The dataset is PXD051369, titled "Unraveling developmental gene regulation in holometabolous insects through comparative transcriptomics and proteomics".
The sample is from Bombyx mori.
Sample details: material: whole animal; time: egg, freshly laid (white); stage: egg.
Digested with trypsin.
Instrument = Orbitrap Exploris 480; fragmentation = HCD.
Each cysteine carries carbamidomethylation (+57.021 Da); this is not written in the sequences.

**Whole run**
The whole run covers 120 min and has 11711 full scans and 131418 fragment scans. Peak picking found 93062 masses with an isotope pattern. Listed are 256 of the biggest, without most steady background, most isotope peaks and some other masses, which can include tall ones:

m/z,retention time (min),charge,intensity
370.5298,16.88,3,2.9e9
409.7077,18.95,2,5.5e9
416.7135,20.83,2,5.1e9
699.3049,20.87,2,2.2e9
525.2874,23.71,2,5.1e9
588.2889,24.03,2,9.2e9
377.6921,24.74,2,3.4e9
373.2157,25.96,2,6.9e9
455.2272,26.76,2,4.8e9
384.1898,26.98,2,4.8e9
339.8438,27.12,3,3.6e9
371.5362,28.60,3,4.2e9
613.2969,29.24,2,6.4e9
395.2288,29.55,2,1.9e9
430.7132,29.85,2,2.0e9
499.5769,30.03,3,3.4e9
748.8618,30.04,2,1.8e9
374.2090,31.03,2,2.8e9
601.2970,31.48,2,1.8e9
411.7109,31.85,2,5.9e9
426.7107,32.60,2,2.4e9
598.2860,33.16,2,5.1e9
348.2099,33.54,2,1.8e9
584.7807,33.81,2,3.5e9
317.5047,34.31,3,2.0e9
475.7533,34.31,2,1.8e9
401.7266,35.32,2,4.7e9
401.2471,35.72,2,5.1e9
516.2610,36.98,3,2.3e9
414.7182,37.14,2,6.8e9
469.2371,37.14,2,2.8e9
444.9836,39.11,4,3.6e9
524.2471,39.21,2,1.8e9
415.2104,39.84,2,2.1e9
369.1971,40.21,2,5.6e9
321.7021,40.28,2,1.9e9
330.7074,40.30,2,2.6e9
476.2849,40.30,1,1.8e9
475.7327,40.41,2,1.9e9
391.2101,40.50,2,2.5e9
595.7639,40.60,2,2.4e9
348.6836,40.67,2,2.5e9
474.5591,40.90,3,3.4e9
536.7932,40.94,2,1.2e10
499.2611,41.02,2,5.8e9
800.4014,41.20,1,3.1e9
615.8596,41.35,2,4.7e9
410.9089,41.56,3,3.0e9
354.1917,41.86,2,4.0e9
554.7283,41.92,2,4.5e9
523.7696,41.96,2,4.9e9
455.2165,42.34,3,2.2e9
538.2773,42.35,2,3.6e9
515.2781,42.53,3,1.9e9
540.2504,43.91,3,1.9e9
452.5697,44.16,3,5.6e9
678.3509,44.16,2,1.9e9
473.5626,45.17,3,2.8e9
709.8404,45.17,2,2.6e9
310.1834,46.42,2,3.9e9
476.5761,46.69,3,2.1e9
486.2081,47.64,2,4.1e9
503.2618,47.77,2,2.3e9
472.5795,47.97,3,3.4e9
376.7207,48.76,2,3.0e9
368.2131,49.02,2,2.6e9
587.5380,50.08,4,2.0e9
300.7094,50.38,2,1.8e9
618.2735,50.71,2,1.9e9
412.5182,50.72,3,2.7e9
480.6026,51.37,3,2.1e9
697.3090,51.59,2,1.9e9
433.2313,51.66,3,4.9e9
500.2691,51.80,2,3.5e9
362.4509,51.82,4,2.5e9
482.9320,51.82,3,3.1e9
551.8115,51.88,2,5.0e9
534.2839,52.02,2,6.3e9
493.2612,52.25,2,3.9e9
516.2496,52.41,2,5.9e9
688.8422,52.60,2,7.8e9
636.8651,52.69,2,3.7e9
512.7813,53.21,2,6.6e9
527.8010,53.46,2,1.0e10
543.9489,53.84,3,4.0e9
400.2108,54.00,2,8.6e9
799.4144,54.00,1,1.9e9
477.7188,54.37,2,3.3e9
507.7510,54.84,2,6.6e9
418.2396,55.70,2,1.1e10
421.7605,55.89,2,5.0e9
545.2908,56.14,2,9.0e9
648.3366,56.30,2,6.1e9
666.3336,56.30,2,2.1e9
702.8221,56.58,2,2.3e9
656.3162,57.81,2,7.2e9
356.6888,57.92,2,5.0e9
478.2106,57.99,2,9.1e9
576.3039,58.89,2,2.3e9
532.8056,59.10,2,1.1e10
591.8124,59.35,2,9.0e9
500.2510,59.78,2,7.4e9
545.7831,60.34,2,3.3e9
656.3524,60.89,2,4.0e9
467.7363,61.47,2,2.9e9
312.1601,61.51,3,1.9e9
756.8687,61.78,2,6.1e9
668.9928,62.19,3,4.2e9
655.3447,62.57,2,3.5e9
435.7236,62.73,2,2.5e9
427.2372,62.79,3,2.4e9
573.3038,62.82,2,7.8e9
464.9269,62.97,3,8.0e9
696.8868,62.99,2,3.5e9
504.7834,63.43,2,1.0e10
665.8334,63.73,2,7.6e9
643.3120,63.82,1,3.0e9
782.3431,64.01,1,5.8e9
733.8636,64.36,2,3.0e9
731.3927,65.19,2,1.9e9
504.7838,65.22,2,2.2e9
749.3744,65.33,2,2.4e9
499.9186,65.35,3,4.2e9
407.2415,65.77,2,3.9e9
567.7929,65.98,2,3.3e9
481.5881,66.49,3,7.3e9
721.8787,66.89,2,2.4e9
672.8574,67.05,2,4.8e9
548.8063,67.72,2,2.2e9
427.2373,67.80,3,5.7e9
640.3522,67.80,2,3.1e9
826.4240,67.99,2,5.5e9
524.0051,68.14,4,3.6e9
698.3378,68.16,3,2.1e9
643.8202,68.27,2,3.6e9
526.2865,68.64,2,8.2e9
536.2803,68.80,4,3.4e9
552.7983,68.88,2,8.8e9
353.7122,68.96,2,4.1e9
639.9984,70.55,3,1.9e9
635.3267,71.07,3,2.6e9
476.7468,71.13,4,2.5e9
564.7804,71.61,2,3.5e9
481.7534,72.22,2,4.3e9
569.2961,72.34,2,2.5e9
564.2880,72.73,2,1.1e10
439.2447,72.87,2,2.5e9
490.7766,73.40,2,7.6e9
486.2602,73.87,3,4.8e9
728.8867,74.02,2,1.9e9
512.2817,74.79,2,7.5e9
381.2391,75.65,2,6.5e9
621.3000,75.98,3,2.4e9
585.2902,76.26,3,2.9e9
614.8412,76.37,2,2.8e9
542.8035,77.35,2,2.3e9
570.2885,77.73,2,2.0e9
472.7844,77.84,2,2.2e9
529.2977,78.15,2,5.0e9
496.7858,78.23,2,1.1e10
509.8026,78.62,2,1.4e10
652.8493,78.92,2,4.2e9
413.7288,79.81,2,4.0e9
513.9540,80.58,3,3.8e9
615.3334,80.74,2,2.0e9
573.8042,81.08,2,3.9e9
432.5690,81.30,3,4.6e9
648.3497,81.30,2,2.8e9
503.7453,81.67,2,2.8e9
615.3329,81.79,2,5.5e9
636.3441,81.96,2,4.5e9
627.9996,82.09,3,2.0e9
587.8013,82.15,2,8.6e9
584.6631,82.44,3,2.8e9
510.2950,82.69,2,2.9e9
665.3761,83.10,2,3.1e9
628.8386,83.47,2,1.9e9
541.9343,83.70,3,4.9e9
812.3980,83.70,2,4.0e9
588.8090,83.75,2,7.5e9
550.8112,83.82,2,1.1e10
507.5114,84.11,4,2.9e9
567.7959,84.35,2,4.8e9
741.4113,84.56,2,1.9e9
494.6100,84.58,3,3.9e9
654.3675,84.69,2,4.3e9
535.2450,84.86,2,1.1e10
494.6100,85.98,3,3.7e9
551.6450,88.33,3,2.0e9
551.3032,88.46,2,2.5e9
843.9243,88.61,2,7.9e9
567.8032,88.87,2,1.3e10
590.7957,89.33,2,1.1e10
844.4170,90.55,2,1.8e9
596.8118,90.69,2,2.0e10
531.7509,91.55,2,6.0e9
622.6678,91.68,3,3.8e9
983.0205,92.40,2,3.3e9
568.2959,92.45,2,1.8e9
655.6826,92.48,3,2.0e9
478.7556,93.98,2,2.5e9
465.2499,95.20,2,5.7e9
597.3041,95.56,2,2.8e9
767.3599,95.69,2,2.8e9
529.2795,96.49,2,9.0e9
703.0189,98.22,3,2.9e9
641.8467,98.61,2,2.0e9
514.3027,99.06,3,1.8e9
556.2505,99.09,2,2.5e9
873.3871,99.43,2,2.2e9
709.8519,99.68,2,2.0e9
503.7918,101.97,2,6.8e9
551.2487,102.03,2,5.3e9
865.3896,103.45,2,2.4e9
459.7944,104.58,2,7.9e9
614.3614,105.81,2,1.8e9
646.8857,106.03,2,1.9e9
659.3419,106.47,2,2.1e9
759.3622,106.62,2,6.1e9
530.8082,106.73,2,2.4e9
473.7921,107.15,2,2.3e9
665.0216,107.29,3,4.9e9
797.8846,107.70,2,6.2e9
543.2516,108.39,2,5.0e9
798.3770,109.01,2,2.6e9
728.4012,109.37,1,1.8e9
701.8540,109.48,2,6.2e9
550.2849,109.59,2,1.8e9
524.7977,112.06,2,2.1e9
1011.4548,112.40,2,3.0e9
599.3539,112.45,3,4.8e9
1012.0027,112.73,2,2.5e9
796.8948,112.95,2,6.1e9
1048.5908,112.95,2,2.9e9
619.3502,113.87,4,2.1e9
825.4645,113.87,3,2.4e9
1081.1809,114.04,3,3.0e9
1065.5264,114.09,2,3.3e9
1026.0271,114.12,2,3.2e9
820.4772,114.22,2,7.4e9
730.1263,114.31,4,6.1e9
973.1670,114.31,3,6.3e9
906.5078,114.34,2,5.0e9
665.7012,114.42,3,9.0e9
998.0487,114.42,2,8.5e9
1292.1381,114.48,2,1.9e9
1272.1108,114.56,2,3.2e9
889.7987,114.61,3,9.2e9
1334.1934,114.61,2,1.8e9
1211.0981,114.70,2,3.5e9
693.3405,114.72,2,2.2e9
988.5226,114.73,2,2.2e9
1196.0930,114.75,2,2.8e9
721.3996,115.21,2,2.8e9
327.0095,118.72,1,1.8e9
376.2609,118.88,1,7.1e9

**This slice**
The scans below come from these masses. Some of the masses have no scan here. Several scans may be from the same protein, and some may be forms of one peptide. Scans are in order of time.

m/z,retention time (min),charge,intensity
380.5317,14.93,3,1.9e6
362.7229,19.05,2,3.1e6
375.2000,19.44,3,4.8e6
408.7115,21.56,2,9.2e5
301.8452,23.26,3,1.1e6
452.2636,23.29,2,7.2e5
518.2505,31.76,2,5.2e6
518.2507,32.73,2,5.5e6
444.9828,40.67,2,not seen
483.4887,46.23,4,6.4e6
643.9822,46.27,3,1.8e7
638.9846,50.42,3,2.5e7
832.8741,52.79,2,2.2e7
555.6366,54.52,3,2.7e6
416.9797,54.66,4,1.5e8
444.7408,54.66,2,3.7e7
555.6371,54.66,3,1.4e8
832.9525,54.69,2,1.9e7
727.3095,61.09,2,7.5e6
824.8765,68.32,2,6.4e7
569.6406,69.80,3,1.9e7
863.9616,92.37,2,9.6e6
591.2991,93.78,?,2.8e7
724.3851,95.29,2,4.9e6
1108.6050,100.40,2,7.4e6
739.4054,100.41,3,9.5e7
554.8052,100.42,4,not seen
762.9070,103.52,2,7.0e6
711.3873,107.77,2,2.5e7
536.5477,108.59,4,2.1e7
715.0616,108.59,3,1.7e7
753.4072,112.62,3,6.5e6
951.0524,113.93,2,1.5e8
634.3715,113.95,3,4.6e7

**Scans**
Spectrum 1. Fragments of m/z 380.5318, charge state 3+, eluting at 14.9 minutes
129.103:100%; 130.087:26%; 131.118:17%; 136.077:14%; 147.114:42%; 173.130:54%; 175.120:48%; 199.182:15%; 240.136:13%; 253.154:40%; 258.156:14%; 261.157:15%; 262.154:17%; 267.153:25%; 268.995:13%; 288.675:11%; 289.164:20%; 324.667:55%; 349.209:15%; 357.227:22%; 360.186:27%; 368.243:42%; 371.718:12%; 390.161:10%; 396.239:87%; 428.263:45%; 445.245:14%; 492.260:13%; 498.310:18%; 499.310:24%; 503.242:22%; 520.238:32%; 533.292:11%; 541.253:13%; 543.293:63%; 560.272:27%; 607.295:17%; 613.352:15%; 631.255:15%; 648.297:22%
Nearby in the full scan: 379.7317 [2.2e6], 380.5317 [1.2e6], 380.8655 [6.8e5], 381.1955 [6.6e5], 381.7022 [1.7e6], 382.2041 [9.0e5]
Likeliest peptide: RPAAHDAVM[+15.9949]R
Match probability: 0.99
What each peak is: [(396.239, "b4"), (543.293, "y5-CH4SO"), (324.667, "b6^2"), (175.120, "y1"), (428.263, "y4-CH4SO"), (368.243, "a4"), (360.186, "b7^2"), (267.153, "b5^2"), (357.227, "y3-CH4SO"), (607.295, "y5"), (258.156, "y2-CH4SO"), (492.260, "y4"), (240.136, "internal-PAA")]

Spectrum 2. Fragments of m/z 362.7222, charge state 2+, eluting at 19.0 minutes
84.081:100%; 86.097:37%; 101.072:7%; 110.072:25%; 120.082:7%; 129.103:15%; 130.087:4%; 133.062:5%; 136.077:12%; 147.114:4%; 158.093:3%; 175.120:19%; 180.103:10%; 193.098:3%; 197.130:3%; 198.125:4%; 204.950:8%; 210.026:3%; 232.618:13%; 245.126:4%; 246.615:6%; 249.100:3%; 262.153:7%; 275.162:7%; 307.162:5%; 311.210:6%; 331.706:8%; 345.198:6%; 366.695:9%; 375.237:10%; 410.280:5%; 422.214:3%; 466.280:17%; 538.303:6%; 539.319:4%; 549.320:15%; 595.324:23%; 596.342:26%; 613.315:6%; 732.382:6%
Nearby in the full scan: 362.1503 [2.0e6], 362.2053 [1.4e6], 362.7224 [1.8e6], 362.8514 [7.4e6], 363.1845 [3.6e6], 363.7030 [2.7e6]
Likeliest peptide: unidentified

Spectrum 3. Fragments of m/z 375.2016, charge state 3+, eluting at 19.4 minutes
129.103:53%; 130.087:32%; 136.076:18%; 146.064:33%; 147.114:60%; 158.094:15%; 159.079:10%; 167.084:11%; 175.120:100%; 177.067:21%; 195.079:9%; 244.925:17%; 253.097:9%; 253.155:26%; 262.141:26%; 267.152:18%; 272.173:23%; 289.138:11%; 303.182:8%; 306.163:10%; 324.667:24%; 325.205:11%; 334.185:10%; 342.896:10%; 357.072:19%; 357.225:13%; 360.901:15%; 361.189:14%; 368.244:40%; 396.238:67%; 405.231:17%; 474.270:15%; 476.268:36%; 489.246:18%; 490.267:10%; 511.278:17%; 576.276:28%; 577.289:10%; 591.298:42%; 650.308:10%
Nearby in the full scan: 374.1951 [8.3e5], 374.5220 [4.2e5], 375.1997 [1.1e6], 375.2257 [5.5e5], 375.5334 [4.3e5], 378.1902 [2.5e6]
Compared with scan 1, the neutral mass is about 15.99 Da lighter. Shared peaks include scan 1's b4, b5^2, b6^2 and y1. Moved by the same mass: that scan's y4 to 476.268, y5 to 591.298.
Likeliest peptide: RPAAHDAVMR
Match probability: 0.99
What each peak is: [(175.120, "y1"), (396.238, "b4"), (591.298, "y5"), (368.244, "a4"), (476.268, "y4"), (324.667, "b6^2"), (267.152, "b5^2"), (405.231, "y3"), (158.094, "y1-NH3"), (289.138, "y2-NH3"), (306.163, "y2")]

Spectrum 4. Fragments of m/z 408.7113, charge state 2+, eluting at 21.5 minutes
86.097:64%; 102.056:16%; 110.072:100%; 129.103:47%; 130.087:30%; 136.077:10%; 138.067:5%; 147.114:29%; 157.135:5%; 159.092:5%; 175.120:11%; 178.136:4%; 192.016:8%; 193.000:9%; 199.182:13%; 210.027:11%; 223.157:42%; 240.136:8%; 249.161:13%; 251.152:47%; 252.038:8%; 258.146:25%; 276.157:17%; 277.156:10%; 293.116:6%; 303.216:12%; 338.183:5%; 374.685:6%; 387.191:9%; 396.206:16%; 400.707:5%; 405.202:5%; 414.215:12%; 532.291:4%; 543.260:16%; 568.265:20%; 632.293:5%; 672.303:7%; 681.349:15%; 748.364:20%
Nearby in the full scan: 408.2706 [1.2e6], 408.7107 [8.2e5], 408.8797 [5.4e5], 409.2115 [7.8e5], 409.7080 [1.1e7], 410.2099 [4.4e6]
Likeliest peptide: LADSPDAK
Match probability: 0.90
What each peak is: [(86.097, "L/I immonium"), (129.103, "y1-H2O"), (130.087, "y1-NH3"), (147.114, "y1"), (387.191, "b4"), (157.135, "a2"), (632.293, "y6")]

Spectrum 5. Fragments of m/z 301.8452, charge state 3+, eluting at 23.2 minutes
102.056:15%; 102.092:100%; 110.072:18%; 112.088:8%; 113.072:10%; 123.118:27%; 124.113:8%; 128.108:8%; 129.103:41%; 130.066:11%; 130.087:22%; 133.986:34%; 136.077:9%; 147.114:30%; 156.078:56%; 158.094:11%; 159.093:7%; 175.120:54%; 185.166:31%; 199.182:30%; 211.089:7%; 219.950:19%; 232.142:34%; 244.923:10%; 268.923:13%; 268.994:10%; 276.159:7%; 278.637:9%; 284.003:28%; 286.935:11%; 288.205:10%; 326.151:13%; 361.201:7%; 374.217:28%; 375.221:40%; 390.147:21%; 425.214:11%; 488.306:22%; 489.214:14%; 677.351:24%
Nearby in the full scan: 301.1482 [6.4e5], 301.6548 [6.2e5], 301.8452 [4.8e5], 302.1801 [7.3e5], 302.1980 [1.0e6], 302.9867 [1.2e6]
Likeliest peptide: LLGTDKEK
Match probability: 0.90
What each peak is: [(129.103, "y1-H2O"), (147.114, "y1"), (199.182, "a2"), (677.351, "y6"), (130.087, "y1-NH3"), (102.056, "E immonium"), (130.066, "y2-NH3^2"), (276.159, "y2")]

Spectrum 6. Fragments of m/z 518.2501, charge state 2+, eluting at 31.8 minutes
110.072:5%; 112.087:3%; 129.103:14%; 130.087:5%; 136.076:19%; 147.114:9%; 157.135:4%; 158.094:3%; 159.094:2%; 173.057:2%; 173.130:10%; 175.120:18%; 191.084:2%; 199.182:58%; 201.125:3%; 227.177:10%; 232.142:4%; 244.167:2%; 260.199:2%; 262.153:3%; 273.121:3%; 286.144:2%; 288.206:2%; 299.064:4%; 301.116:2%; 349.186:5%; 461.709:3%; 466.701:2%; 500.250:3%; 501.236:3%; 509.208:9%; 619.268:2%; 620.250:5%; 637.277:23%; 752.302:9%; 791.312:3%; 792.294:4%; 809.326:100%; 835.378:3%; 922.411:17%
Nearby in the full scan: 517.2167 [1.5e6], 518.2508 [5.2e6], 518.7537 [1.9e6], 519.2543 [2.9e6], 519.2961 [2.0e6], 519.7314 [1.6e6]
Likeliest peptide: LLGN[+0.9840]QCSSR
Match probability: 0.99
What each peak is: [(809.326, "y7"), (199.182, "a2"), (637.277, "y5"), (175.120, "y1"), (922.411, "y8"), (227.177, "b2"), (752.302, "y6"), (349.186, "y3"), (620.250, "y5-NH3"), (792.294, "y7-NH3"), (158.094, "y1-NH3"), (461.709, "y8^2"), (112.087, "R-NH3 immonium"), (791.312, "y7-H2O"), (262.153, "y2"), (619.268, "y5-H2O"), (301.116, "internal-GN[+0.9840]Q"), (286.144, "internal-LGN[+0.9840]"), (173.057, "internal-GN[+0.9840]")]

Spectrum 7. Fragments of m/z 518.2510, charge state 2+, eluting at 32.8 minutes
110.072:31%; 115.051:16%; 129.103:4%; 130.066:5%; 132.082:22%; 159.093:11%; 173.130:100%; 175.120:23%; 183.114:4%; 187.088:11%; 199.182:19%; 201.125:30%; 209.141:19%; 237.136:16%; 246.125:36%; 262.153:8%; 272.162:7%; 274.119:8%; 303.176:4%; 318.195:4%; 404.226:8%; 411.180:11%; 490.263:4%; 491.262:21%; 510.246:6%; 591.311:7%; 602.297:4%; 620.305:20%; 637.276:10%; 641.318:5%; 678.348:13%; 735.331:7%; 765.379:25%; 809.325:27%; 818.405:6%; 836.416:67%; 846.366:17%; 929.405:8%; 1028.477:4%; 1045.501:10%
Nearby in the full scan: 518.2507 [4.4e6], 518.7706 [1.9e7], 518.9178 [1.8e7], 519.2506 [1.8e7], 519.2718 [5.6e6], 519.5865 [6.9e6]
Same precursor as scan 6. Recurring here: scan 6's y1, y2, y5 and y7.
Likeliest peptide: LLGN[+0.9840]QCSSR
Match probability: 0.70
What each peak is: [(809.325, "y7"), (175.120, "y1"), (199.182, "a2"), (637.276, "y5"), (262.153, "y2"), (510.246, "b5-NH3")]

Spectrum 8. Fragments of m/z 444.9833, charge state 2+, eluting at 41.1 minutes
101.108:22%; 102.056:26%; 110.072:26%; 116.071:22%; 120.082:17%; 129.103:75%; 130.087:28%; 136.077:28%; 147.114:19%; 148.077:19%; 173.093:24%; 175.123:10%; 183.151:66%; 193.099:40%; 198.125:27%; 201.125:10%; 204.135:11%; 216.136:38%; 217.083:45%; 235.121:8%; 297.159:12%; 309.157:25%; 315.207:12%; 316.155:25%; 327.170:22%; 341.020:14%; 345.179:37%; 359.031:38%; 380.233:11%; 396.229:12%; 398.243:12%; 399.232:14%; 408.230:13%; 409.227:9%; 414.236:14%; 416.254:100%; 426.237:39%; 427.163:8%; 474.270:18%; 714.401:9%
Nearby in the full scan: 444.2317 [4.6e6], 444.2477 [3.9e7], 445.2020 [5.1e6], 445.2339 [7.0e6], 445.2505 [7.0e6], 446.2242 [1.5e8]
Likeliest peptide: none found

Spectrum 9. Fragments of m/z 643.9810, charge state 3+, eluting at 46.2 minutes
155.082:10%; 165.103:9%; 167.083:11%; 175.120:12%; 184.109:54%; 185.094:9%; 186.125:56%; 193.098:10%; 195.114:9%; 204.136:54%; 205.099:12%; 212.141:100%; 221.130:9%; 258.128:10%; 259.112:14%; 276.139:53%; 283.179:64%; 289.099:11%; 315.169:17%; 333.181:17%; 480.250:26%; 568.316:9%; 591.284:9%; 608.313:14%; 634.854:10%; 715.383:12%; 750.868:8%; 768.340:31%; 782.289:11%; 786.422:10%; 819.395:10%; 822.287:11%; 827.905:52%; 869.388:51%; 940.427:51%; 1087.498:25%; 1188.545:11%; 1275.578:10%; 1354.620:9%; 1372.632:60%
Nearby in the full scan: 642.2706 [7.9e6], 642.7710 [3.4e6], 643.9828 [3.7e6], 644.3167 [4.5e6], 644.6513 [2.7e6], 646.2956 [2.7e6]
Likeliest peptide: M[+15.9949]KPGKPSTFATCQFEGK
Match probability: 0.99
What each peak is: [(212.141, "b2-CH4SO"), (283.179, "internal-KPG"), (1372.632, "y12"), (186.125, "y2-H2O"), (204.136, "y2"), (276.139, "b2"), (827.905, "y15^2"), (869.388, "y7"), (940.427, "y8"), (768.340, "y6"), (480.250, "y4"), (1087.498, "y9"), (333.181, "y3"), (315.169, "y3-H2O"), (259.112, "b2-NH3"), (608.313, "y5"), (1188.545, "y10"), (167.083, "internal-PS-H2O"), (289.099, "internal-CQ"), (1275.578, "y11"), (258.128, "b2-H2O"), (819.395, "y15-NH3^2"), (155.082, "internal-PG"), (568.316, "internal-PGKPST"), (1354.620, "y12-H2O"), (591.284, "y5-NH3"), (185.094, "internal-PS"), (750.868, "y13^2")]

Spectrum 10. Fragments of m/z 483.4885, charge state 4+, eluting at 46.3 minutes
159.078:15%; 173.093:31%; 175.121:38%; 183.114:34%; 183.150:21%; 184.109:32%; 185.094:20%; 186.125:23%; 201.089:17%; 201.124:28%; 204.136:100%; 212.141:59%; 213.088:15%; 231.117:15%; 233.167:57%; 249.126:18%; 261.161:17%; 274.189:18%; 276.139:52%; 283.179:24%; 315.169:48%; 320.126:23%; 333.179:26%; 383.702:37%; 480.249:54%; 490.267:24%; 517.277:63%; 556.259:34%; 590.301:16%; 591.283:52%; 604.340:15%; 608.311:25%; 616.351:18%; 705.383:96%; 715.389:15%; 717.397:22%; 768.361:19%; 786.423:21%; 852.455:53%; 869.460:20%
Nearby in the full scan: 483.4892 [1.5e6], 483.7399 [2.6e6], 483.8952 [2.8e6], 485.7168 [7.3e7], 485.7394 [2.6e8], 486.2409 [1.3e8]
Likeliest peptide: M[+15.9949]KPGKPSTFATCQFEGK at M+1
Match probability: 0.70
Alternatives: MKP[+15.9949]GKPSTFATCQFEGK at M+1, probability 0.15
What each peak is (top candidate): [(204.136, "y2"), (212.141, "b2-CH4SO"), (480.249, "y4"), (591.283, "y5-NH3"), (276.139, "b2"), (315.169, "y3-H2O"), (333.179, "y3"), (608.311, "y5"), (283.179, "internal-KPG"), (186.125, "y2-H2O"), (590.301, "y5-H2O")]

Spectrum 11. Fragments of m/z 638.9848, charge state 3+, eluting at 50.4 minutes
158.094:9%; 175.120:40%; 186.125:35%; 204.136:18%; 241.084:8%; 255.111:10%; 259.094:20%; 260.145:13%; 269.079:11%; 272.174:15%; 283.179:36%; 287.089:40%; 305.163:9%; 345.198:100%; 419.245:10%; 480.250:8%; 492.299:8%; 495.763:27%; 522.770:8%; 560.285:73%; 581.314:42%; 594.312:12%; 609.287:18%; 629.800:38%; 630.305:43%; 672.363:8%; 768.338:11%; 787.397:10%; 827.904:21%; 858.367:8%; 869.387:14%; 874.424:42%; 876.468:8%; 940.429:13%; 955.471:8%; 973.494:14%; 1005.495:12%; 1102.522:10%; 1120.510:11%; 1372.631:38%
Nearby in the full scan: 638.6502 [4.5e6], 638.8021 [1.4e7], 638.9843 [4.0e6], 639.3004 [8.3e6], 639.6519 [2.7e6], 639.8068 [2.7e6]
Likeliest peptide: MKPGKPSTFATCQFEGK at M+1
Match probability: 0.90
What each peak is: [(1372.631, "y12"), (186.125, "y2-H2O"), (827.904, "y15^2"), (204.136, "y2"), (869.387, "y7"), (940.429, "y8"), (260.145, "b2"), (768.338, "y6"), (480.250, "y4")]

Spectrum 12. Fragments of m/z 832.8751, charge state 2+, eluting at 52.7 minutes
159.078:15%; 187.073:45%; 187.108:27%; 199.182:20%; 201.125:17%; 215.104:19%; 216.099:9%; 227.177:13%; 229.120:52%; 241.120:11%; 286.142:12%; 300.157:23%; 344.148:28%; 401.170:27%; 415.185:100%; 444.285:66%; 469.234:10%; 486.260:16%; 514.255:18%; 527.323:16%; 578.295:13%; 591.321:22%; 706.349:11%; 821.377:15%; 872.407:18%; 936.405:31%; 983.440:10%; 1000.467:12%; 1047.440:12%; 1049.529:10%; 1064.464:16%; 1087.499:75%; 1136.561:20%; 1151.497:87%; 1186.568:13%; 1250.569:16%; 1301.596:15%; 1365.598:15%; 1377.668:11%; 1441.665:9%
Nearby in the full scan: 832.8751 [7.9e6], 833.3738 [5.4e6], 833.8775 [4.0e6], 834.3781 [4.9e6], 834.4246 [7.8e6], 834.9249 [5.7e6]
Likeliest peptide: ADIDVSQDDDM[+15.9949]PTVK
Match probability: 0.99
What each peak is: [(415.185, "b4"), (1151.497, "y10"), (1087.499, "y10-CH4SO"), (444.285, "y4"), (229.120, "internal-DI"), (187.073, "b2"), (936.405, "y8"), (344.148, "internal-DID"), (187.108, "internal-VS"), (300.157, "b3"), (591.321, "y5"), (215.104, "internal-DV"), (514.255, "b5"), (872.407, "y8-CH4SO"), (201.125, "internal-TV"), (1064.464, "y9"), (1250.569, "y11"), (486.260, "a5"), (527.323, "y5-CH4SO"), (1301.596, "y12-CH4SO"), (821.377, "y7"), (159.078, "a2"), (1365.598, "y12"), (1186.568, "y11-CH4SO"), (1000.467, "y9-CH4SO"), (1047.440, "y9-NH3"), (706.349, "y6"), (216.099, "internal-SQ")]

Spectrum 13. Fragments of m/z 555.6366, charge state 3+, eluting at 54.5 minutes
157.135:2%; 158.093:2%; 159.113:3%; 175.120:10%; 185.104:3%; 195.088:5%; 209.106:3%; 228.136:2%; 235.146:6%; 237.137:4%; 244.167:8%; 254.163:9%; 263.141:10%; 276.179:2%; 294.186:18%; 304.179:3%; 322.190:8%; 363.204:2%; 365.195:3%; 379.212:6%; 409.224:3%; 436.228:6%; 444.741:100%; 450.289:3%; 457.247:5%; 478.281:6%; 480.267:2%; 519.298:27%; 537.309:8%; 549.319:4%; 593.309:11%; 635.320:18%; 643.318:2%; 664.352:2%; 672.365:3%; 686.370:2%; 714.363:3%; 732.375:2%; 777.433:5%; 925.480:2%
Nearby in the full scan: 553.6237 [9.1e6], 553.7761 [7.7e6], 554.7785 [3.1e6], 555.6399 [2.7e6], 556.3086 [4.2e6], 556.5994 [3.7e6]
Likeliest peptide: LAHGVALDPRPEYAR
Match probability: 0.99
What each peak is: [(444.741, "y7^2"), (635.320, "y5"), (175.120, "y1"), (254.163, "internal-PR"), (322.190, "b3"), (478.281, "b5"), (379.212, "b4"), (436.228, "y7-NH3^2"), (777.433, "b8"), (195.088, "internal-HG"), (549.319, "b6"), (672.365, "y12^2"), (365.195, "internal-AHGV"), (714.363, "internal-PRPEYA"), (209.106, "internal-AH"), (409.224, "y3"), (450.289, "a5"), (304.179, "b3-H2O"), (732.375, "y13-NH3^2"), (158.093, "y1-NH3"), (157.135, "a2"), (228.136, "internal-GVA")]

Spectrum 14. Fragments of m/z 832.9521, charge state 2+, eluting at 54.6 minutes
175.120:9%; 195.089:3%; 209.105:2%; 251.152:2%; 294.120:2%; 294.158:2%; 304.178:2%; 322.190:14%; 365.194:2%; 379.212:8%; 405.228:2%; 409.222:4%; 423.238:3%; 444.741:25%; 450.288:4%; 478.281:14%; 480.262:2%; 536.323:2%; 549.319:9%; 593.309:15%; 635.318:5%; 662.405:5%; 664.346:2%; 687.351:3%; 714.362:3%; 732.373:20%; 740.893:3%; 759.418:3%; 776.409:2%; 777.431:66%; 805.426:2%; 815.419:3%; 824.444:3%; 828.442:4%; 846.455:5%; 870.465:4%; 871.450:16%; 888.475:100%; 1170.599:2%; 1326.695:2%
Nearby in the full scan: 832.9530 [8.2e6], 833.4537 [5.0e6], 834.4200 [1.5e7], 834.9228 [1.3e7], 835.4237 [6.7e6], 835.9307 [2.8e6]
Same neutral mass as scan 13, in a different charge state and at about the same time. Recurring here: scan 13's b4, b5, b6, b8, y1, y3, y5 and y7^2.
Likeliest peptide: LAHGVALDPRPEYAR
Match probability: 0.99
What each peak is: [(888.475, "y7"), (777.431, "b8"), (444.741, "y7^2"), (732.373, "y13-NH3^2"), (871.450, "y7-NH3"), (478.281, "b5"), (322.190, "b3"), (549.319, "b6"), (175.120, "y1"), (379.212, "b4"), (635.318, "y5"), (662.405, "b7"), (409.222, "y3"), (450.288, "a5"), (870.465, "y7-H2O"), (740.893, "y13^2"), (824.444, "parent-NH3^2"), (195.089, "internal-HG"), (714.362, "internal-PRPEYA"), (759.418, "b8-H2O"), (365.194, "internal-AHGV"), (1326.695, "y12-NH3"), (304.178, "b3-H2O"), (294.158, "internal-HGV"), (480.262, "internal-PRPE"), (1170.599, "y10-NH3"), (209.105, "internal-AH"), (776.409, "y14^2")]

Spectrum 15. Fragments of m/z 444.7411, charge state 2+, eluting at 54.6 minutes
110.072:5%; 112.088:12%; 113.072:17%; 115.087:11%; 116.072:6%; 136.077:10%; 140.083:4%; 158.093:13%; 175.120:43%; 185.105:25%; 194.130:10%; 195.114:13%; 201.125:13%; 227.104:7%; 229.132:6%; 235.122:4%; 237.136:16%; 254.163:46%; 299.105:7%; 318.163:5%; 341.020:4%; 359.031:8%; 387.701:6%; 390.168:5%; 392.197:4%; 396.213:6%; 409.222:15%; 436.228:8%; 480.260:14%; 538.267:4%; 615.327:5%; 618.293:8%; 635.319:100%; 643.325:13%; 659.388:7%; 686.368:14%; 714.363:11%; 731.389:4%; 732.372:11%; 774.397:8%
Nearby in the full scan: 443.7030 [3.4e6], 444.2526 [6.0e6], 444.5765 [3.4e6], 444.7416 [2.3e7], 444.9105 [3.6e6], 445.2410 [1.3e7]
Compared with scan 13, this peptide measures about 776.42 Da lighter. The peaks in common include scan 13's y1, y3 and y5.
Likeliest peptide: PRPEYAR
Match probability: 0.99
What each peak is: [(635.319, "y5"), (254.163, "b2"), (175.120, "y1"), (237.136, "b2-NH3"), (409.222, "y3"), (480.260, "b4"), (686.368, "a6"), (643.325, "b5"), (158.093, "y1-NH3"), (112.088, "R-NH3 immonium"), (714.363, "b6"), (136.077, "Y immonium"), (436.228, "parent-NH3^2"), (618.293, "y5-NH3"), (774.397, "y6-NH3"), (227.104, "internal-PE"), (229.132, "y2-NH3"), (387.701, "y6-NH3^2"), (396.213, "y6^2"), (390.168, "internal-PEY"), (318.163, "y5^2"), (615.327, "a5"), (392.197, "y3-NH3"), (538.267, "y4")]

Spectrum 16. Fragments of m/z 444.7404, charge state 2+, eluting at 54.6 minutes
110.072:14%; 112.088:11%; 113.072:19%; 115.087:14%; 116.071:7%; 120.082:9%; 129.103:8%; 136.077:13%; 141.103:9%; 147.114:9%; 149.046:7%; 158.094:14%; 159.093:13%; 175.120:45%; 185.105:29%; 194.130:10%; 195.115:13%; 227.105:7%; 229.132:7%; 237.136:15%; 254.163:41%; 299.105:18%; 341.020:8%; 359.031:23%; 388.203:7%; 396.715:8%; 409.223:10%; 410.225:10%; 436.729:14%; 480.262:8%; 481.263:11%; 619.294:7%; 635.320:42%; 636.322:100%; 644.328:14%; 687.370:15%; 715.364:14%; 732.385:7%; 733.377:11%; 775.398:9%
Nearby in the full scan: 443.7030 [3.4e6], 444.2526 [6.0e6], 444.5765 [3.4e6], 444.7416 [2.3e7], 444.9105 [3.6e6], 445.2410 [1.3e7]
The same precursor as scan 15 and at about the same time. Shared peaks include that scan's b2, b4, y1, y3 and y5.
Likeliest peptide: PRPEYAR
Match probability: 0.70
What each peak is: [(175.120, "y1"), (635.320, "y5"), (254.163, "b2"), (237.136, "b2-NH3"), (158.094, "y1-NH3"), (136.077, "Y immonium"), (112.088, "R-NH3 immonium"), (409.223, "y3"), (480.262, "b4"), (229.132, "y2-NH3")]

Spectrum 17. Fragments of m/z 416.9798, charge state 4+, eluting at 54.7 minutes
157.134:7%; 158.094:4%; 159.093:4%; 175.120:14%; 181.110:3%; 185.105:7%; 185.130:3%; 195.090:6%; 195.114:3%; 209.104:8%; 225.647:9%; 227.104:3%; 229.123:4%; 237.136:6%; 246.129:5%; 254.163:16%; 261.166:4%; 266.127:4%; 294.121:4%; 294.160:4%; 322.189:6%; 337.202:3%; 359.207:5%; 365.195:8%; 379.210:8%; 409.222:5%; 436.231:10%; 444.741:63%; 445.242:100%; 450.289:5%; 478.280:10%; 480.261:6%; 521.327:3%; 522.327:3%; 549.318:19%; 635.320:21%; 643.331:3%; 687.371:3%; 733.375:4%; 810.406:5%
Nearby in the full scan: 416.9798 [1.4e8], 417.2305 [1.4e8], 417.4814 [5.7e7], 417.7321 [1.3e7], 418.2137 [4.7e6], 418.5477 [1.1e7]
Same neutral mass as scan 14, in a different charge state and at about the same time. Recurring here: scan 14's b3, b4, b5, b6, y1, y3, y5 and y7^2.
Likeliest peptide: LAHGVALDPRPEYAR
Match probability: 0.99
What each peak is: [(444.741, "y7^2"), (635.320, "y5"), (549.318, "b6"), (254.163, "internal-PR"), (175.120, "y1"), (478.280, "b5"), (436.231, "y7-NH3^2"), (365.195, "internal-AHGV"), (379.210, "b4"), (209.104, "internal-AH"), (157.134, "a2"), (480.261, "internal-PRPE"), (195.090, "internal-HG"), (322.189, "b3"), (409.222, "y3"), (450.289, "a5"), (266.127, "internal-AHG"), (294.160, "internal-HGV"), (158.094, "y1-NH3"), (181.110, "internal-AH-CO"), (185.130, "b2"), (227.104, "internal-PE")]

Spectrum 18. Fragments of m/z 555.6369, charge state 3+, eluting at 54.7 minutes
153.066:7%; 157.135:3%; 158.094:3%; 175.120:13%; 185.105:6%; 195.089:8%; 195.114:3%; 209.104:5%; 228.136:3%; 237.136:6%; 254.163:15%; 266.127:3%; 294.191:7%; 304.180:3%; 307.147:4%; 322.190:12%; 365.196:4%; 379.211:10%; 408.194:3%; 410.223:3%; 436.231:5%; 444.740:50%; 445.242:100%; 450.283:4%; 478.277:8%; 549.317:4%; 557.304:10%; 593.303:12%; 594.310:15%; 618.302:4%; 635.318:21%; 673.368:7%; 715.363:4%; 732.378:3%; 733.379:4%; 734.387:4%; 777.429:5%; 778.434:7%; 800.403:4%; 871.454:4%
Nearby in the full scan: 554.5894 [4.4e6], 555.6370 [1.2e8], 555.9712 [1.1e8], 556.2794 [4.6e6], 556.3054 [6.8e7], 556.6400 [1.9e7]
Same neutral mass as scan 14, in a different charge state and at about the same time. Shared peaks include that scan's b3, b4, b5, b6, b8, y1, y5 and y7^2.
Likeliest peptide: LAHGVALDPRPEYAR
Match probability: 0.99
What each peak is: [(444.740, "y7^2"), (635.318, "y5"), (594.310, "y10^2"), (254.163, "internal-PR"), (175.120, "y1"), (322.190, "b3"), (379.211, "b4"), (195.089, "internal-HG"), (478.277, "b5"), (294.191, "a3"), (436.231, "y7-NH3^2"), (209.104, "internal-AH"), (777.429, "b8"), (450.283, "a5"), (549.317, "b6"), (365.196, "internal-AHGV"), (871.454, "y7-NH3"), (732.378, "y13-NH3^2"), (266.127, "internal-AHG"), (228.136, "internal-GVA"), (157.135, "a2"), (158.094, "y1-NH3"), (304.180, "b3-H2O")]

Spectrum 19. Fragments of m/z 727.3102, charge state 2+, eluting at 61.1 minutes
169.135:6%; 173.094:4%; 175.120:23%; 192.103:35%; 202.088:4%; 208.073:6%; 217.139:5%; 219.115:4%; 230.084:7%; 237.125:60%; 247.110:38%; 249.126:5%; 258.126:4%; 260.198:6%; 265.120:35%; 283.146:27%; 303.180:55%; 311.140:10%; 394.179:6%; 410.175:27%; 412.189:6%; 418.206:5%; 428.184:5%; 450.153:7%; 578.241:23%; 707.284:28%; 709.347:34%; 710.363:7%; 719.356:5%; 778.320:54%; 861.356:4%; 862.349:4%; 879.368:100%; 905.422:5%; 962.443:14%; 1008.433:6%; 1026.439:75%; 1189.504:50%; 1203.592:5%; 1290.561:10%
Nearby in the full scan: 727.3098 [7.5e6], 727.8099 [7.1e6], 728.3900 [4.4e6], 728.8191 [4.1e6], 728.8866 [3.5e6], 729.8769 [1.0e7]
Likeliest peptide: YTYFTAECDGAR
Match probability: 0.99
What each peak is: [(879.368, "y8"), (1026.439, "y9"), (237.125, "a2"), (303.180, "y3"), (778.320, "y7"), (1189.504, "y10"), (247.110, "b2-H2O"), (265.120, "b2"), (707.284, "y6"), (410.175, "b3-H2O"), (283.146, "internal-YF-CO"), (578.241, "y5"), (175.120, "y1"), (311.140, "internal-YF"), (1290.561, "y11"), (412.189, "internal-TYF"), (1008.433, "y9-H2O"), (394.179, "internal-TYF-H2O"), (249.126, "internal-FT"), (418.206, "y4"), (428.184, "b3"), (862.349, "y8-NH3"), (173.094, "internal-TA"), (861.356, "y8-H2O")]

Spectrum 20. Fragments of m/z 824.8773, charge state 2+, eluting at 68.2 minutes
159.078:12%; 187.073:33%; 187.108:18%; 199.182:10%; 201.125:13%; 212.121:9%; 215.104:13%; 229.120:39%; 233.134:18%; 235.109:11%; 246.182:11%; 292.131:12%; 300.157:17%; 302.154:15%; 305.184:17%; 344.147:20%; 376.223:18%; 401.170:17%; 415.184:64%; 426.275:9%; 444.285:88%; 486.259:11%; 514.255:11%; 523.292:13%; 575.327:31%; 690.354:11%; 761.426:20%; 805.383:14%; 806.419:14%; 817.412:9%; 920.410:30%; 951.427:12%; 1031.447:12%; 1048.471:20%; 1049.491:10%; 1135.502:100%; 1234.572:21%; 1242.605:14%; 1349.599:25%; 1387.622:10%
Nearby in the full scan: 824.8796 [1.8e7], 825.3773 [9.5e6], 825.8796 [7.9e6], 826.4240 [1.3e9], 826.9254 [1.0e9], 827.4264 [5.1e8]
Relative to scan 12, this peptide measures about 16.00 Da lighter. The peaks in common include scan 12's b2, b3, b4, b5 and y4. Moved by the same mass: scan 12's y5 to 575.327, y6 to 690.354, y7 to 805.383, y8 to 920.410, y9 to 1048.471.
Likeliest peptide: ADIDVSQDDDMPTVK
Match probability: 0.99
What each peak is: [(1135.502, "y10"), (444.285, "y4"), (415.184, "b4"), (229.120, "internal-DI"), (187.073, "b2"), (575.327, "y5"), (920.410, "y8"), (1349.599, "y12"), (1234.572, "y11"), (1048.471, "y9"), (344.147, "internal-DID"), (187.108, "internal-VS"), (300.157, "b3"), (805.383, "y7"), (201.125, "internal-TV"), (215.104, "internal-DV"), (1031.447, "y9-NH3"), (159.078, "a2"), (514.255, "b5"), (690.354, "y6"), (486.259, "a5"), (246.182, "y2"), (426.275, "y4-H2O")]

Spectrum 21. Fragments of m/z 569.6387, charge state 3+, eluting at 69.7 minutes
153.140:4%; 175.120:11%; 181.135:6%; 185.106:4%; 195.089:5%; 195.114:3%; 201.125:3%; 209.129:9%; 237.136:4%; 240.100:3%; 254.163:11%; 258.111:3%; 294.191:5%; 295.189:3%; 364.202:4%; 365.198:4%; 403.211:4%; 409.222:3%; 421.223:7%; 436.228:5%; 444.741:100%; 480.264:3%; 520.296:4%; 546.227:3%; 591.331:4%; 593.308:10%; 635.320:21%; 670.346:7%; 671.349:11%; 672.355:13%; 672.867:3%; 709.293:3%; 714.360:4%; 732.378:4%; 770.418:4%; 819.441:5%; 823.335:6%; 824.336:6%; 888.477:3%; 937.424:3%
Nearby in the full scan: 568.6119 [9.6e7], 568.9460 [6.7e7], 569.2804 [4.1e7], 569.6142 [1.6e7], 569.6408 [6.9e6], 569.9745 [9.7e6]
Relative to scan 17, the neutral mass is about 42.00 Da heavier. Shared peaks include scan 17's y1, y3, y5 and y7^2. Moved by the same mass: that scan's b3 to 364.202, b4 to 421.223, b5 to 520.296, b6 to 591.331.
Likeliest peptide: [+42.0106]-LAHGVALDPRPEYAR
Match probability: 0.85
What each peak is: [(444.741, "y7^2"), (635.320, "y5"), (672.355, "y12^2"), (254.163, "internal-PR"), (175.120, "y1"), (209.129, "b2-H2O"), (421.223, "b4"), (436.228, "y7-NH3^2"), (819.441, "b8"), (195.089, "internal-HG"), (403.211, "b4-H2O"), (364.202, "b3"), (520.296, "b5"), (732.378, "y13-NH3^2"), (714.360, "internal-PRPEYA"), (365.198, "internal-AHGV"), (591.331, "b6"), (409.222, "y3"), (480.264, "internal-PRPE"), (888.477, "y7")]

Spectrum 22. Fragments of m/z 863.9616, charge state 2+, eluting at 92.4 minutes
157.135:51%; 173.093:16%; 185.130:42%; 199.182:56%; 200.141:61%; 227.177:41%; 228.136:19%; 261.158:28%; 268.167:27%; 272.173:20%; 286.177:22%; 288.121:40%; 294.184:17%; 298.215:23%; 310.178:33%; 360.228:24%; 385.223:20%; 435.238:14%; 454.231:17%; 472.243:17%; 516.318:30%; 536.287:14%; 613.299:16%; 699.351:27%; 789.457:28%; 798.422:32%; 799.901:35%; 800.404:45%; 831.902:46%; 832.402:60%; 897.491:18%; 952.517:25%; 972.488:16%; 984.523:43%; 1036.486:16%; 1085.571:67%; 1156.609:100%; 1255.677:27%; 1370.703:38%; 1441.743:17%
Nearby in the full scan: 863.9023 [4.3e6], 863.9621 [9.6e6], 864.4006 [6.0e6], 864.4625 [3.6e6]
Likeliest peptide: ALTADVATSVVYTYPR
Match probability: 0.99
What each peak is: [(1156.609, "y10"), (1085.571, "y9"), (157.135, "a2"), (984.523, "y8"), (185.130, "b2"), (288.121, "internal-TAD"), (1370.703, "y12"), (798.422, "y6"), (1255.677, "y11"), (268.167, "b3-H2O"), (699.351, "y5"), (286.177, "b3"), (272.173, "y2"), (897.491, "y7"), (472.243, "b5"), (454.231, "b5-H2O"), (1441.743, "y13"), (173.093, "internal-TA"), (435.238, "y3"), (536.287, "y4")]

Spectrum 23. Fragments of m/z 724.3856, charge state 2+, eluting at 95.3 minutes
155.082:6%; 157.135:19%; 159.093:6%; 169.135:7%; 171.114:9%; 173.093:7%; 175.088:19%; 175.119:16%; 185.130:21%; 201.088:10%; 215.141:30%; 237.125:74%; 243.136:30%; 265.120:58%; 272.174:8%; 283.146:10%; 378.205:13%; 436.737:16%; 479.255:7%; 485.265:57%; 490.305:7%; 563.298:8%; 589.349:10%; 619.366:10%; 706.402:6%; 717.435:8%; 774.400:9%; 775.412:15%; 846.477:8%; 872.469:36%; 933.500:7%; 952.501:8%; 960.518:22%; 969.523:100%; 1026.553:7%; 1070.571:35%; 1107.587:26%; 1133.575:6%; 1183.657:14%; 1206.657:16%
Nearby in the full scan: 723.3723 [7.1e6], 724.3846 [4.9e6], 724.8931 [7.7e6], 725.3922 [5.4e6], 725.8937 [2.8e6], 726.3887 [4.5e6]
Likeliest peptide: TYITPPGEGFLPR
Match probability: 0.99
What each peak is: [(969.523, "y9"), (237.125, "a2"), (265.120, "b2"), (485.265, "y9^2"), (872.469, "y8"), (1070.571, "y10"), (215.141, "internal-IT"), (436.737, "y8^2"), (175.119, "y1"), (775.412, "y7"), (1183.657, "y11"), (378.205, "b3"), (589.349, "y5"), (272.174, "y2"), (952.501, "y9-NH3"), (479.255, "b4"), (155.082, "internal-PG")]
Apparently also in the isolation window: IEVFNENITTLR (2+, m/z 724.90): b2 243.136, y4 490.305, y6 717.435, y7 846.477, y8 960.518, y9 1107.587, y10 1206.657

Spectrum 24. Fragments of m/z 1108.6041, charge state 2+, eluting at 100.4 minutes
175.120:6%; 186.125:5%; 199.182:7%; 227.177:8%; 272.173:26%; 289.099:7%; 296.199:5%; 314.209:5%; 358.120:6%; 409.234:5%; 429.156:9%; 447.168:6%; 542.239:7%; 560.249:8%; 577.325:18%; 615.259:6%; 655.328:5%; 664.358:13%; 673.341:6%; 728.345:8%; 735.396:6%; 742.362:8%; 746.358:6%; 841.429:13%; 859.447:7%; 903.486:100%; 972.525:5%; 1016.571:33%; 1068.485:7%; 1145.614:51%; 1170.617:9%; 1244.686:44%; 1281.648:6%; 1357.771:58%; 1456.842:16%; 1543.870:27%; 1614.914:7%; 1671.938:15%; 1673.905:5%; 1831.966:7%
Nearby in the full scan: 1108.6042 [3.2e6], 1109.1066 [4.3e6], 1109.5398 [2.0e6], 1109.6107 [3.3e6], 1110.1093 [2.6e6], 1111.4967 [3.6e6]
Likeliest peptide: LLSACGASVLVELPAASPAHPR
Match probability: 0.99
What each peak is: [(903.486, "y9"), (1357.771, "y13"), (1145.614, "y11"), (1244.686, "y12"), (1016.571, "y10"), (1543.870, "y15"), (272.173, "y2"), (577.325, "y5"), (1456.842, "y14"), (1671.938, "y17"), (664.358, "y6"), (841.429, "b9-H2O"), (227.177, "b2"), (742.362, "b8-H2O"), (289.099, "internal-ACG"), (199.182, "a2"), (1614.914, "y16"), (859.447, "b9"), (1831.966, "y18"), (735.396, "y7"), (673.341, "b7"), (175.120, "y1"), (314.209, "b3"), (972.525, "b10"), (409.234, "y3"), (296.199, "b3-H2O"), (655.328, "b7-H2O")]

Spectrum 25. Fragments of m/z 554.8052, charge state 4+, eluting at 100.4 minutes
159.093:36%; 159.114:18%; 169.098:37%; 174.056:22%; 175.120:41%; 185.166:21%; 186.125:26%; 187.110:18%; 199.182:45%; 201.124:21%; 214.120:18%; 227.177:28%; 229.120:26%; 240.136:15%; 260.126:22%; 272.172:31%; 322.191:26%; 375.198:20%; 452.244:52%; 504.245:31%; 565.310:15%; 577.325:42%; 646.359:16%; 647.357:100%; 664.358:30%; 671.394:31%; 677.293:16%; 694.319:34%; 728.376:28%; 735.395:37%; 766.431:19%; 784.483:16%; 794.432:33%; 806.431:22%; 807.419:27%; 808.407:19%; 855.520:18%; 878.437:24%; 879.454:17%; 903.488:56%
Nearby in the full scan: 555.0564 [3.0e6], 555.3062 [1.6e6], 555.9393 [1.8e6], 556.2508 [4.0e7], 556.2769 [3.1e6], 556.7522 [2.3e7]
The same neutral mass as scan 24, at another charge and at about the same time. The peaks in common include scan 24's b2, y1, y2, y5, y6, y7 and y9.
Likeliest peptide: LLSACGASVLVELPAASPAHPR
Match probability: 0.90
What each peak is: [(903.488, "y9"), (452.244, "y9^2"), (199.182, "a2"), (577.325, "y5"), (175.120, "y1"), (735.395, "y7"), (272.172, "y2"), (664.358, "y6"), (227.177, "b2"), (806.431, "y8"), (240.136, "internal-PAA")]

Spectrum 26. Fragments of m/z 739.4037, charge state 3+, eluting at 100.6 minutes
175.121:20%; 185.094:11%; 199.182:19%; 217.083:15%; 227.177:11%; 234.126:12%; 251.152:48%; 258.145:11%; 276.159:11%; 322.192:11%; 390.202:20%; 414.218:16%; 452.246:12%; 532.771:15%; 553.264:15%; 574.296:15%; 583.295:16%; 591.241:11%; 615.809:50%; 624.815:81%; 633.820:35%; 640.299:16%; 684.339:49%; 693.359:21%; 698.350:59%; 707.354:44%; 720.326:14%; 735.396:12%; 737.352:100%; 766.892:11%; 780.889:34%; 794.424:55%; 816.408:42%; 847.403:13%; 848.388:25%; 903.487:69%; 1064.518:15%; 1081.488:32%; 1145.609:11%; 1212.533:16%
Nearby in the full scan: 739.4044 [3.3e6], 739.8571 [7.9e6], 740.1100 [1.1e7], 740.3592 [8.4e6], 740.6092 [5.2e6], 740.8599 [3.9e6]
Same neutral mass as scan 25, in a different charge state and at about the same time. The peaks in common include that scan's b2, y1, y7, y9 and y9^2.
Likeliest peptide: LLSACGASVLVELPAASPAHPR
Match probability: 0.60
What each peak is: [(903.487, "y9"), (175.121, "y1"), (199.182, "a2"), (735.396, "y7"), (452.246, "y9^2"), (227.177, "b2"), (1145.609, "y11")]
Apparently also in the isolation window: LHYIGHSQGATTFFALMSEQPSYNEK (4+, m/z 739.86): b2 251.152, y2 276.159, y3 390.202, b3 414.218, y4 553.264, y5 640.299, y6 737.352, y9 1081.488, y10 1212.533

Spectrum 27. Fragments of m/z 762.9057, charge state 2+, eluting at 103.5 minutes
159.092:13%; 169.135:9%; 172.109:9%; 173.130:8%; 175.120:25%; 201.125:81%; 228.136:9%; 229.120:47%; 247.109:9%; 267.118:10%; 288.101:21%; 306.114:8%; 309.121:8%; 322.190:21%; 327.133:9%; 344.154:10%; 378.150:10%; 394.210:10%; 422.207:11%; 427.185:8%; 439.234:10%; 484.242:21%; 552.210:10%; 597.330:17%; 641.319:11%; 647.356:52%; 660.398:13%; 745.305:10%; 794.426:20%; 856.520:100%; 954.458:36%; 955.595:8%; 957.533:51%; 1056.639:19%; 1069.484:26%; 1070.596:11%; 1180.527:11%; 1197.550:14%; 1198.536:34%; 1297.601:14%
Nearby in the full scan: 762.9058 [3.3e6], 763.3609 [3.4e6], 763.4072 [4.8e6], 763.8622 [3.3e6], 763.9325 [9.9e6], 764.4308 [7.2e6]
Likeliest peptide: SSMYTVPVTADLLK
Match probability: 0.90
What each peak is: [(856.520, "y8"), (288.101, "b3-H2O"), (484.242, "internal-PVTAD"), (1056.639, "y10"), (597.330, "internal-PVTADL"), (660.398, "y6"), (306.114, "b3"), (955.595, "y9")]

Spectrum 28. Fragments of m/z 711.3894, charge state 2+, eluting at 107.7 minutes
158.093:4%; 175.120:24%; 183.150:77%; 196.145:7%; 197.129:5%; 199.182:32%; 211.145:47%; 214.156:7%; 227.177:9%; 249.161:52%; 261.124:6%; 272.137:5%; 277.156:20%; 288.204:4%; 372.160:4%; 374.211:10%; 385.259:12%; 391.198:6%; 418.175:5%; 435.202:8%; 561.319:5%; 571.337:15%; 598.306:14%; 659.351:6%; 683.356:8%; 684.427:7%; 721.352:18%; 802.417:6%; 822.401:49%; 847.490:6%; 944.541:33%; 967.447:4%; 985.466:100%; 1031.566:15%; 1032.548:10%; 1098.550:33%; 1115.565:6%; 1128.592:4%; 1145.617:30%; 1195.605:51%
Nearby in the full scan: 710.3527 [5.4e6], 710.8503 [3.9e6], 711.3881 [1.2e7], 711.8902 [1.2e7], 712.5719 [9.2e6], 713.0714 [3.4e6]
Likeliest peptide: LLPLYTCCLLR
Match probability: 0.99
What each peak is: [(985.466, "y7"), (183.150, "internal-LP-CO"), (249.161, "internal-LY-CO"), (1195.605, "y9"), (822.401, "y6"), (211.145, "internal-LP"), (1098.550, "y8"), (199.182, "a2"), (175.120, "y1"), (277.156, "internal-LY"), (721.352, "y5"), (598.306, "y9^2"), (374.211, "internal-PLY"), (227.177, "b2"), (561.319, "y4"), (158.093, "y1-NH3"), (967.447, "y7-H2O"), (288.204, "y2")]

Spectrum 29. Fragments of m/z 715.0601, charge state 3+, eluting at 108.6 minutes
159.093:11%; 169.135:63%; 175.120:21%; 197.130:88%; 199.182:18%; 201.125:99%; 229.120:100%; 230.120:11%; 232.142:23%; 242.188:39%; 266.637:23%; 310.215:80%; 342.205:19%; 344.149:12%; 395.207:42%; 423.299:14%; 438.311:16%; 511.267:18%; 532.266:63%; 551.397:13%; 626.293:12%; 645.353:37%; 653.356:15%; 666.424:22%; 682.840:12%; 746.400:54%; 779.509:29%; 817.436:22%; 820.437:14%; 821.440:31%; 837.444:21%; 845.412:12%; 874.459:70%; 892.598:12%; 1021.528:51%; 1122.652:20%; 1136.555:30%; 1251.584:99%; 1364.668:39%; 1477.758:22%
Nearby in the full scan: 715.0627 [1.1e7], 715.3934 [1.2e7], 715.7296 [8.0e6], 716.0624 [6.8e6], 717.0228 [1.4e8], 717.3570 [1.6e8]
Likeliest peptide: DLLKPVLLN[+0.9840]DFGATLHYGR
Match probability: 0.99
What each peak is: [(229.120, "b2"), (1251.584, "y11"), (201.125, "a2"), (197.130, "internal-PV"), (310.215, "internal-PVL"), (874.459, "y8"), (532.266, "y4"), (169.135, "internal-PV-CO"), (746.400, "y6"), (1021.528, "y9"), (395.207, "y3"), (242.188, "internal-LK"), (1364.668, "y12"), (645.353, "y5"), (1136.555, "y10"), (779.509, "b7"), (232.142, "y2"), (266.637, "y4^2"), (817.436, "y7"), (666.424, "b6"), (1477.758, "y13"), (175.120, "y1"), (837.444, "y15^2"), (1122.652, "b10"), (342.205, "b3"), (511.267, "y9^2"), (438.311, "internal-LKPV"), (653.356, "internal-PVLLN[+0.9840]D"), (423.299, "internal-PVLL"), (344.149, "internal-LN[+0.9840]D"), (626.293, "y11^2"), (892.598, "b8"), (682.840, "y12^2"), (230.120, "b2 iso1")]

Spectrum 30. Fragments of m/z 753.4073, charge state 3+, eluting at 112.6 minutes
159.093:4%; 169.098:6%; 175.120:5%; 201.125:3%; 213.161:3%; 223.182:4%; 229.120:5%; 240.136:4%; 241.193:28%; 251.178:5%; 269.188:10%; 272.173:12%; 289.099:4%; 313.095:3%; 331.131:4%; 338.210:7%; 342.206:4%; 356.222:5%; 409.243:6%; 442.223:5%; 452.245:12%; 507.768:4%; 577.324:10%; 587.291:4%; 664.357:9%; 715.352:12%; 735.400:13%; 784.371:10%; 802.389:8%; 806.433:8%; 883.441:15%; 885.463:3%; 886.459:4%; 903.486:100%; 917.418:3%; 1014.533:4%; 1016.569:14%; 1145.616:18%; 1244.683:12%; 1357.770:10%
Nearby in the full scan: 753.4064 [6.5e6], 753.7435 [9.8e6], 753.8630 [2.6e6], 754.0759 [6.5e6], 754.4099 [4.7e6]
Compared with scan 24, this peptide measures about 42.01 Da heavier. The peaks in common include that scan's y5, y6, y7, y9, y10, y11, y12 and y13. Moved by the same mass: scan 24's b2 to 269.188, b3 to 356.222, b7 to 715.352, b10 to 1014.533.
Likeliest peptide: [+42.0106]-LLSACGASVLVELPAASPAHPR
Match probability: 0.90
What each peak is: [(903.486, "y9"), (241.193, "a2"), (1145.616, "y11"), (883.441, "b9-H2O"), (1016.569, "y10"), (735.400, "y7"), (452.245, "y9^2"), (272.173, "y2"), (715.352, "b7"), (1244.683, "y12"), (577.324, "y5"), (784.371, "b8-H2O"), (269.188, "b2"), (1357.770, "y13"), (664.357, "y6"), (806.433, "y8"), (802.389, "b8"), (338.210, "b3-H2O"), (409.243, "b4-H2O"), (169.098, "internal-PA"), (175.120, "y1"), (229.120, "internal-VE"), (251.178, "b2-H2O"), (356.222, "b3"), (240.136, "internal-PAA"), (1014.533, "b10"), (289.099, "internal-ACG"), (587.291, "b5"), (342.206, "internal-LVE"), (886.459, "y9-NH3"), (213.161, "internal-VL"), (201.125, "internal-LS")]

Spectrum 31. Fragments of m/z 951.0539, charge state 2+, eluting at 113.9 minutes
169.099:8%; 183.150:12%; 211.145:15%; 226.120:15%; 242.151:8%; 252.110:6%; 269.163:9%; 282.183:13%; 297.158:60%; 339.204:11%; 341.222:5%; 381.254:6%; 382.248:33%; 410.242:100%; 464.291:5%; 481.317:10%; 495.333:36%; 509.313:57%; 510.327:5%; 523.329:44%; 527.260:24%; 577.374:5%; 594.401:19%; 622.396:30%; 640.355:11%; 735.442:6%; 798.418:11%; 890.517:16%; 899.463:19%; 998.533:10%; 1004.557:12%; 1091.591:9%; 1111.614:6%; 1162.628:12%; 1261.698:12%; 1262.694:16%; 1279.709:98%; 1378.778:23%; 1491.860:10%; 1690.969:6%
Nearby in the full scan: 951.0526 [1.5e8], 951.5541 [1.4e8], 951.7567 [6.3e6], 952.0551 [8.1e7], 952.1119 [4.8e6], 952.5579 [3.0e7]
Likeliest peptide: LPAGAIVPALVTGTLHNSAV
Match probability: 0.99
What each peak is: [(410.242, "b5"), (1279.709, "y13"), (297.158, "internal-PAGA"), (509.313, "internal-PAGAIV"), (523.329, "b6"), (495.333, "a6"), (382.248, "a5"), (622.396, "b7"), (527.260, "y5"), (1378.778, "y14"), (594.401, "a7"), (899.463, "y9"), (1262.694, "y13-H2O iso1"), (211.145, "b2"), (226.120, "internal-PAG"), (282.183, "b3"), (183.150, "a2"), (1261.698, "y13-H2O"), (798.418, "y8"), (640.355, "y13^2"), (339.204, "b4"), (998.533, "y10"), (1491.860, "y15"), (242.151, "internal-GAI"), (169.099, "internal-PA"), (381.254, "internal-AIVP"), (1111.614, "y11"), (1690.969, "y18"), (252.110, "internal-HN"), (341.222, "internal-GAIV")]

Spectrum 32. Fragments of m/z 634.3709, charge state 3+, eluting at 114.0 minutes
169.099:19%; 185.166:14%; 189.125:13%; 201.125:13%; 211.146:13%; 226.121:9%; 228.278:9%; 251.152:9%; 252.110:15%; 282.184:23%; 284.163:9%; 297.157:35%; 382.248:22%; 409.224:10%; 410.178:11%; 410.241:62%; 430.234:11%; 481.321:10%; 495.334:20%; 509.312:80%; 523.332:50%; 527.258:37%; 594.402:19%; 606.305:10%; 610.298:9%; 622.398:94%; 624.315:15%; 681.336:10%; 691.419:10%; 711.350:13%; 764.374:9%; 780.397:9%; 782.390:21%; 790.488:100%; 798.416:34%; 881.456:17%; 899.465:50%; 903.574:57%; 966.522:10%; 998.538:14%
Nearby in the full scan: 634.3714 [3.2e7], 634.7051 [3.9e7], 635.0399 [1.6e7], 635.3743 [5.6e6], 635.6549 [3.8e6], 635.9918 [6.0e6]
Same neutral mass as scan 31, at another charge and at about the same time. Shared peaks include scan 31's b3, b5, b6, b7, y5, y8, y9 and y10.
Likeliest peptide: LPAGAIVPALVTGTLHNSAV
Match probability: 0.99
What each peak is: [(790.488, "b9"), (622.398, "b7"), (509.312, "internal-PAGAIV"), (410.241, "b5"), (903.574, "b10"), (523.332, "b6"), (899.465, "y9"), (527.258, "y5"), (297.157, "internal-PAGA"), (798.416, "y8"), (282.184, "b3"), (382.248, "a5"), (495.334, "a6"), (169.099, "internal-PA"), (594.402, "a7"), (881.456, "y9-H2O"), (252.110, "internal-HN"), (998.538, "y10"), (189.125, "y2"), (201.125, "internal-VT"), (211.146, "b2"), (409.224, "internal-GTLH"), (226.121, "internal-PAG"), (251.152, "internal-LH")]

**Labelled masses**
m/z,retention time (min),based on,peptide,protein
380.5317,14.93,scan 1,RPAAHDAVM[+15.9949]R,Protein transport protein Sec24C (A0A8R2M7N2)
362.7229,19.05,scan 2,unknown,-
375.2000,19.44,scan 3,RPAAHDAVMR,Protein transport protein Sec24C (A0A8R2M7N2)
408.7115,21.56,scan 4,LADSPDAK,Protein transport protein Sec24C (A0A8R2M7N2)
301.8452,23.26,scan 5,LLGTDKEK,Protein transport protein Sec24C (A0A8R2M7N2)
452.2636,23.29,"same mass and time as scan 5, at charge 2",LLGTDKEK,Protein transport protein Sec24C (A0A8R2M7N2)
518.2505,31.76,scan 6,LLGN[+0.9840]QCSSR,BmGphn
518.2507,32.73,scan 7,LLGN[+0.9840]QCSSR (uncertain),"BmGphn, if the peptide is right"
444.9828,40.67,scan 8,unknown,-
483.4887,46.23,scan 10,M[+15.9949]KPGKPSTFATCQFEGK at M+1 (site uncertain),BmGphn
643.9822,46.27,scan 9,M[+15.9949]KPGKPSTFATCQFEGK,BmGphn
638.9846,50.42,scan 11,MKPGKPSTFATCQFEGK at M+1,BmGphn
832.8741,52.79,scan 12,ADIDVSQDDDM[+15.9949]PTVK,BmGphn
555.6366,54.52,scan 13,LAHGVALDPRPEYAR,BmGphn
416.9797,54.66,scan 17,LAHGVALDPRPEYAR,BmGphn
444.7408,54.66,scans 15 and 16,PRPEYAR,BmGphn
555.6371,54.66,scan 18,LAHGVALDPRPEYAR,BmGphn
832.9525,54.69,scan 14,LAHGVALDPRPEYAR,BmGphn
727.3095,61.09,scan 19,YTYFTAECDGAR,Protein transport protein Sec24C (A0A8R2M7N2)
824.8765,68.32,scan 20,ADIDVSQDDDMPTVK,BmGphn
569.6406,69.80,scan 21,[+42.0106]-LAHGVALDPRPEYAR,BmGphn
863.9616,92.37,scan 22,ALTADVATSVVYTYPR,Protein transport protein Sec24C (A0A8R2M7N2)
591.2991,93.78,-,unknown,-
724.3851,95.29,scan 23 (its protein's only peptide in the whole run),TYITPPGEGFLPR,N(6)-L-threonylcarbamoyladenine synthase (A0A8R1WLD0) (rests on one peptide)
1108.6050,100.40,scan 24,LLSACGASVLVELPAASPAHPR,BmGphn
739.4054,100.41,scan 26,LLSACGASVLVELPAASPAHPR (uncertain),"BmGphn, if the peptide is right"
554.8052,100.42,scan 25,LLSACGASVLVELPAASPAHPR,BmGphn
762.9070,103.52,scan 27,SSMYTVPVTADLLK,Protein transport protein Sec24C (A0A8R2M7N2)
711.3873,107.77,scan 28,LLPLYTCCLLR,Protein transport protein Sec24C (A0A8R2M7N2)
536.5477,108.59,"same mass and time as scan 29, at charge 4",DLLKPVLLN[+0.9840]DFGATLHYGR,BmGphn
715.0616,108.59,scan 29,DLLKPVLLN[+0.9840]DFGATLHYGR,BmGphn
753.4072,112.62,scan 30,[+42.0106]-LLSACGASVLVELPAASPAHPR,BmGphn
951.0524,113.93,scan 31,LPAGAIVPALVTGTLHNSAV,BmGphn
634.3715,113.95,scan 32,LPAGAIVPALVTGTLHNSAV,BmGphn

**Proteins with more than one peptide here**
- Scans 1, 3, 4, 5, 19, 22, 27 and 28: 7 peptides of Protein transport protein Sec24C (A0A8R2M7N2). These scans cover residues 540-553, 830-837, 890-901, 912-921, 1070-1080, 1102-1117 and 1124-1131 of its 1260 residues.
- Scans 6, 9, 10, 11, 12, 13, 14, 15, 17, 18, 20, 21, 24, 25, 29, 30, 31 and 32: 8 peptides of Gephyrin (BmGphn, A0A2Z6BY24). These scans cover residues 456-474, 477-493 and 536-616 of its 616 residues. Scans 7, 16 and 26 may belong here too.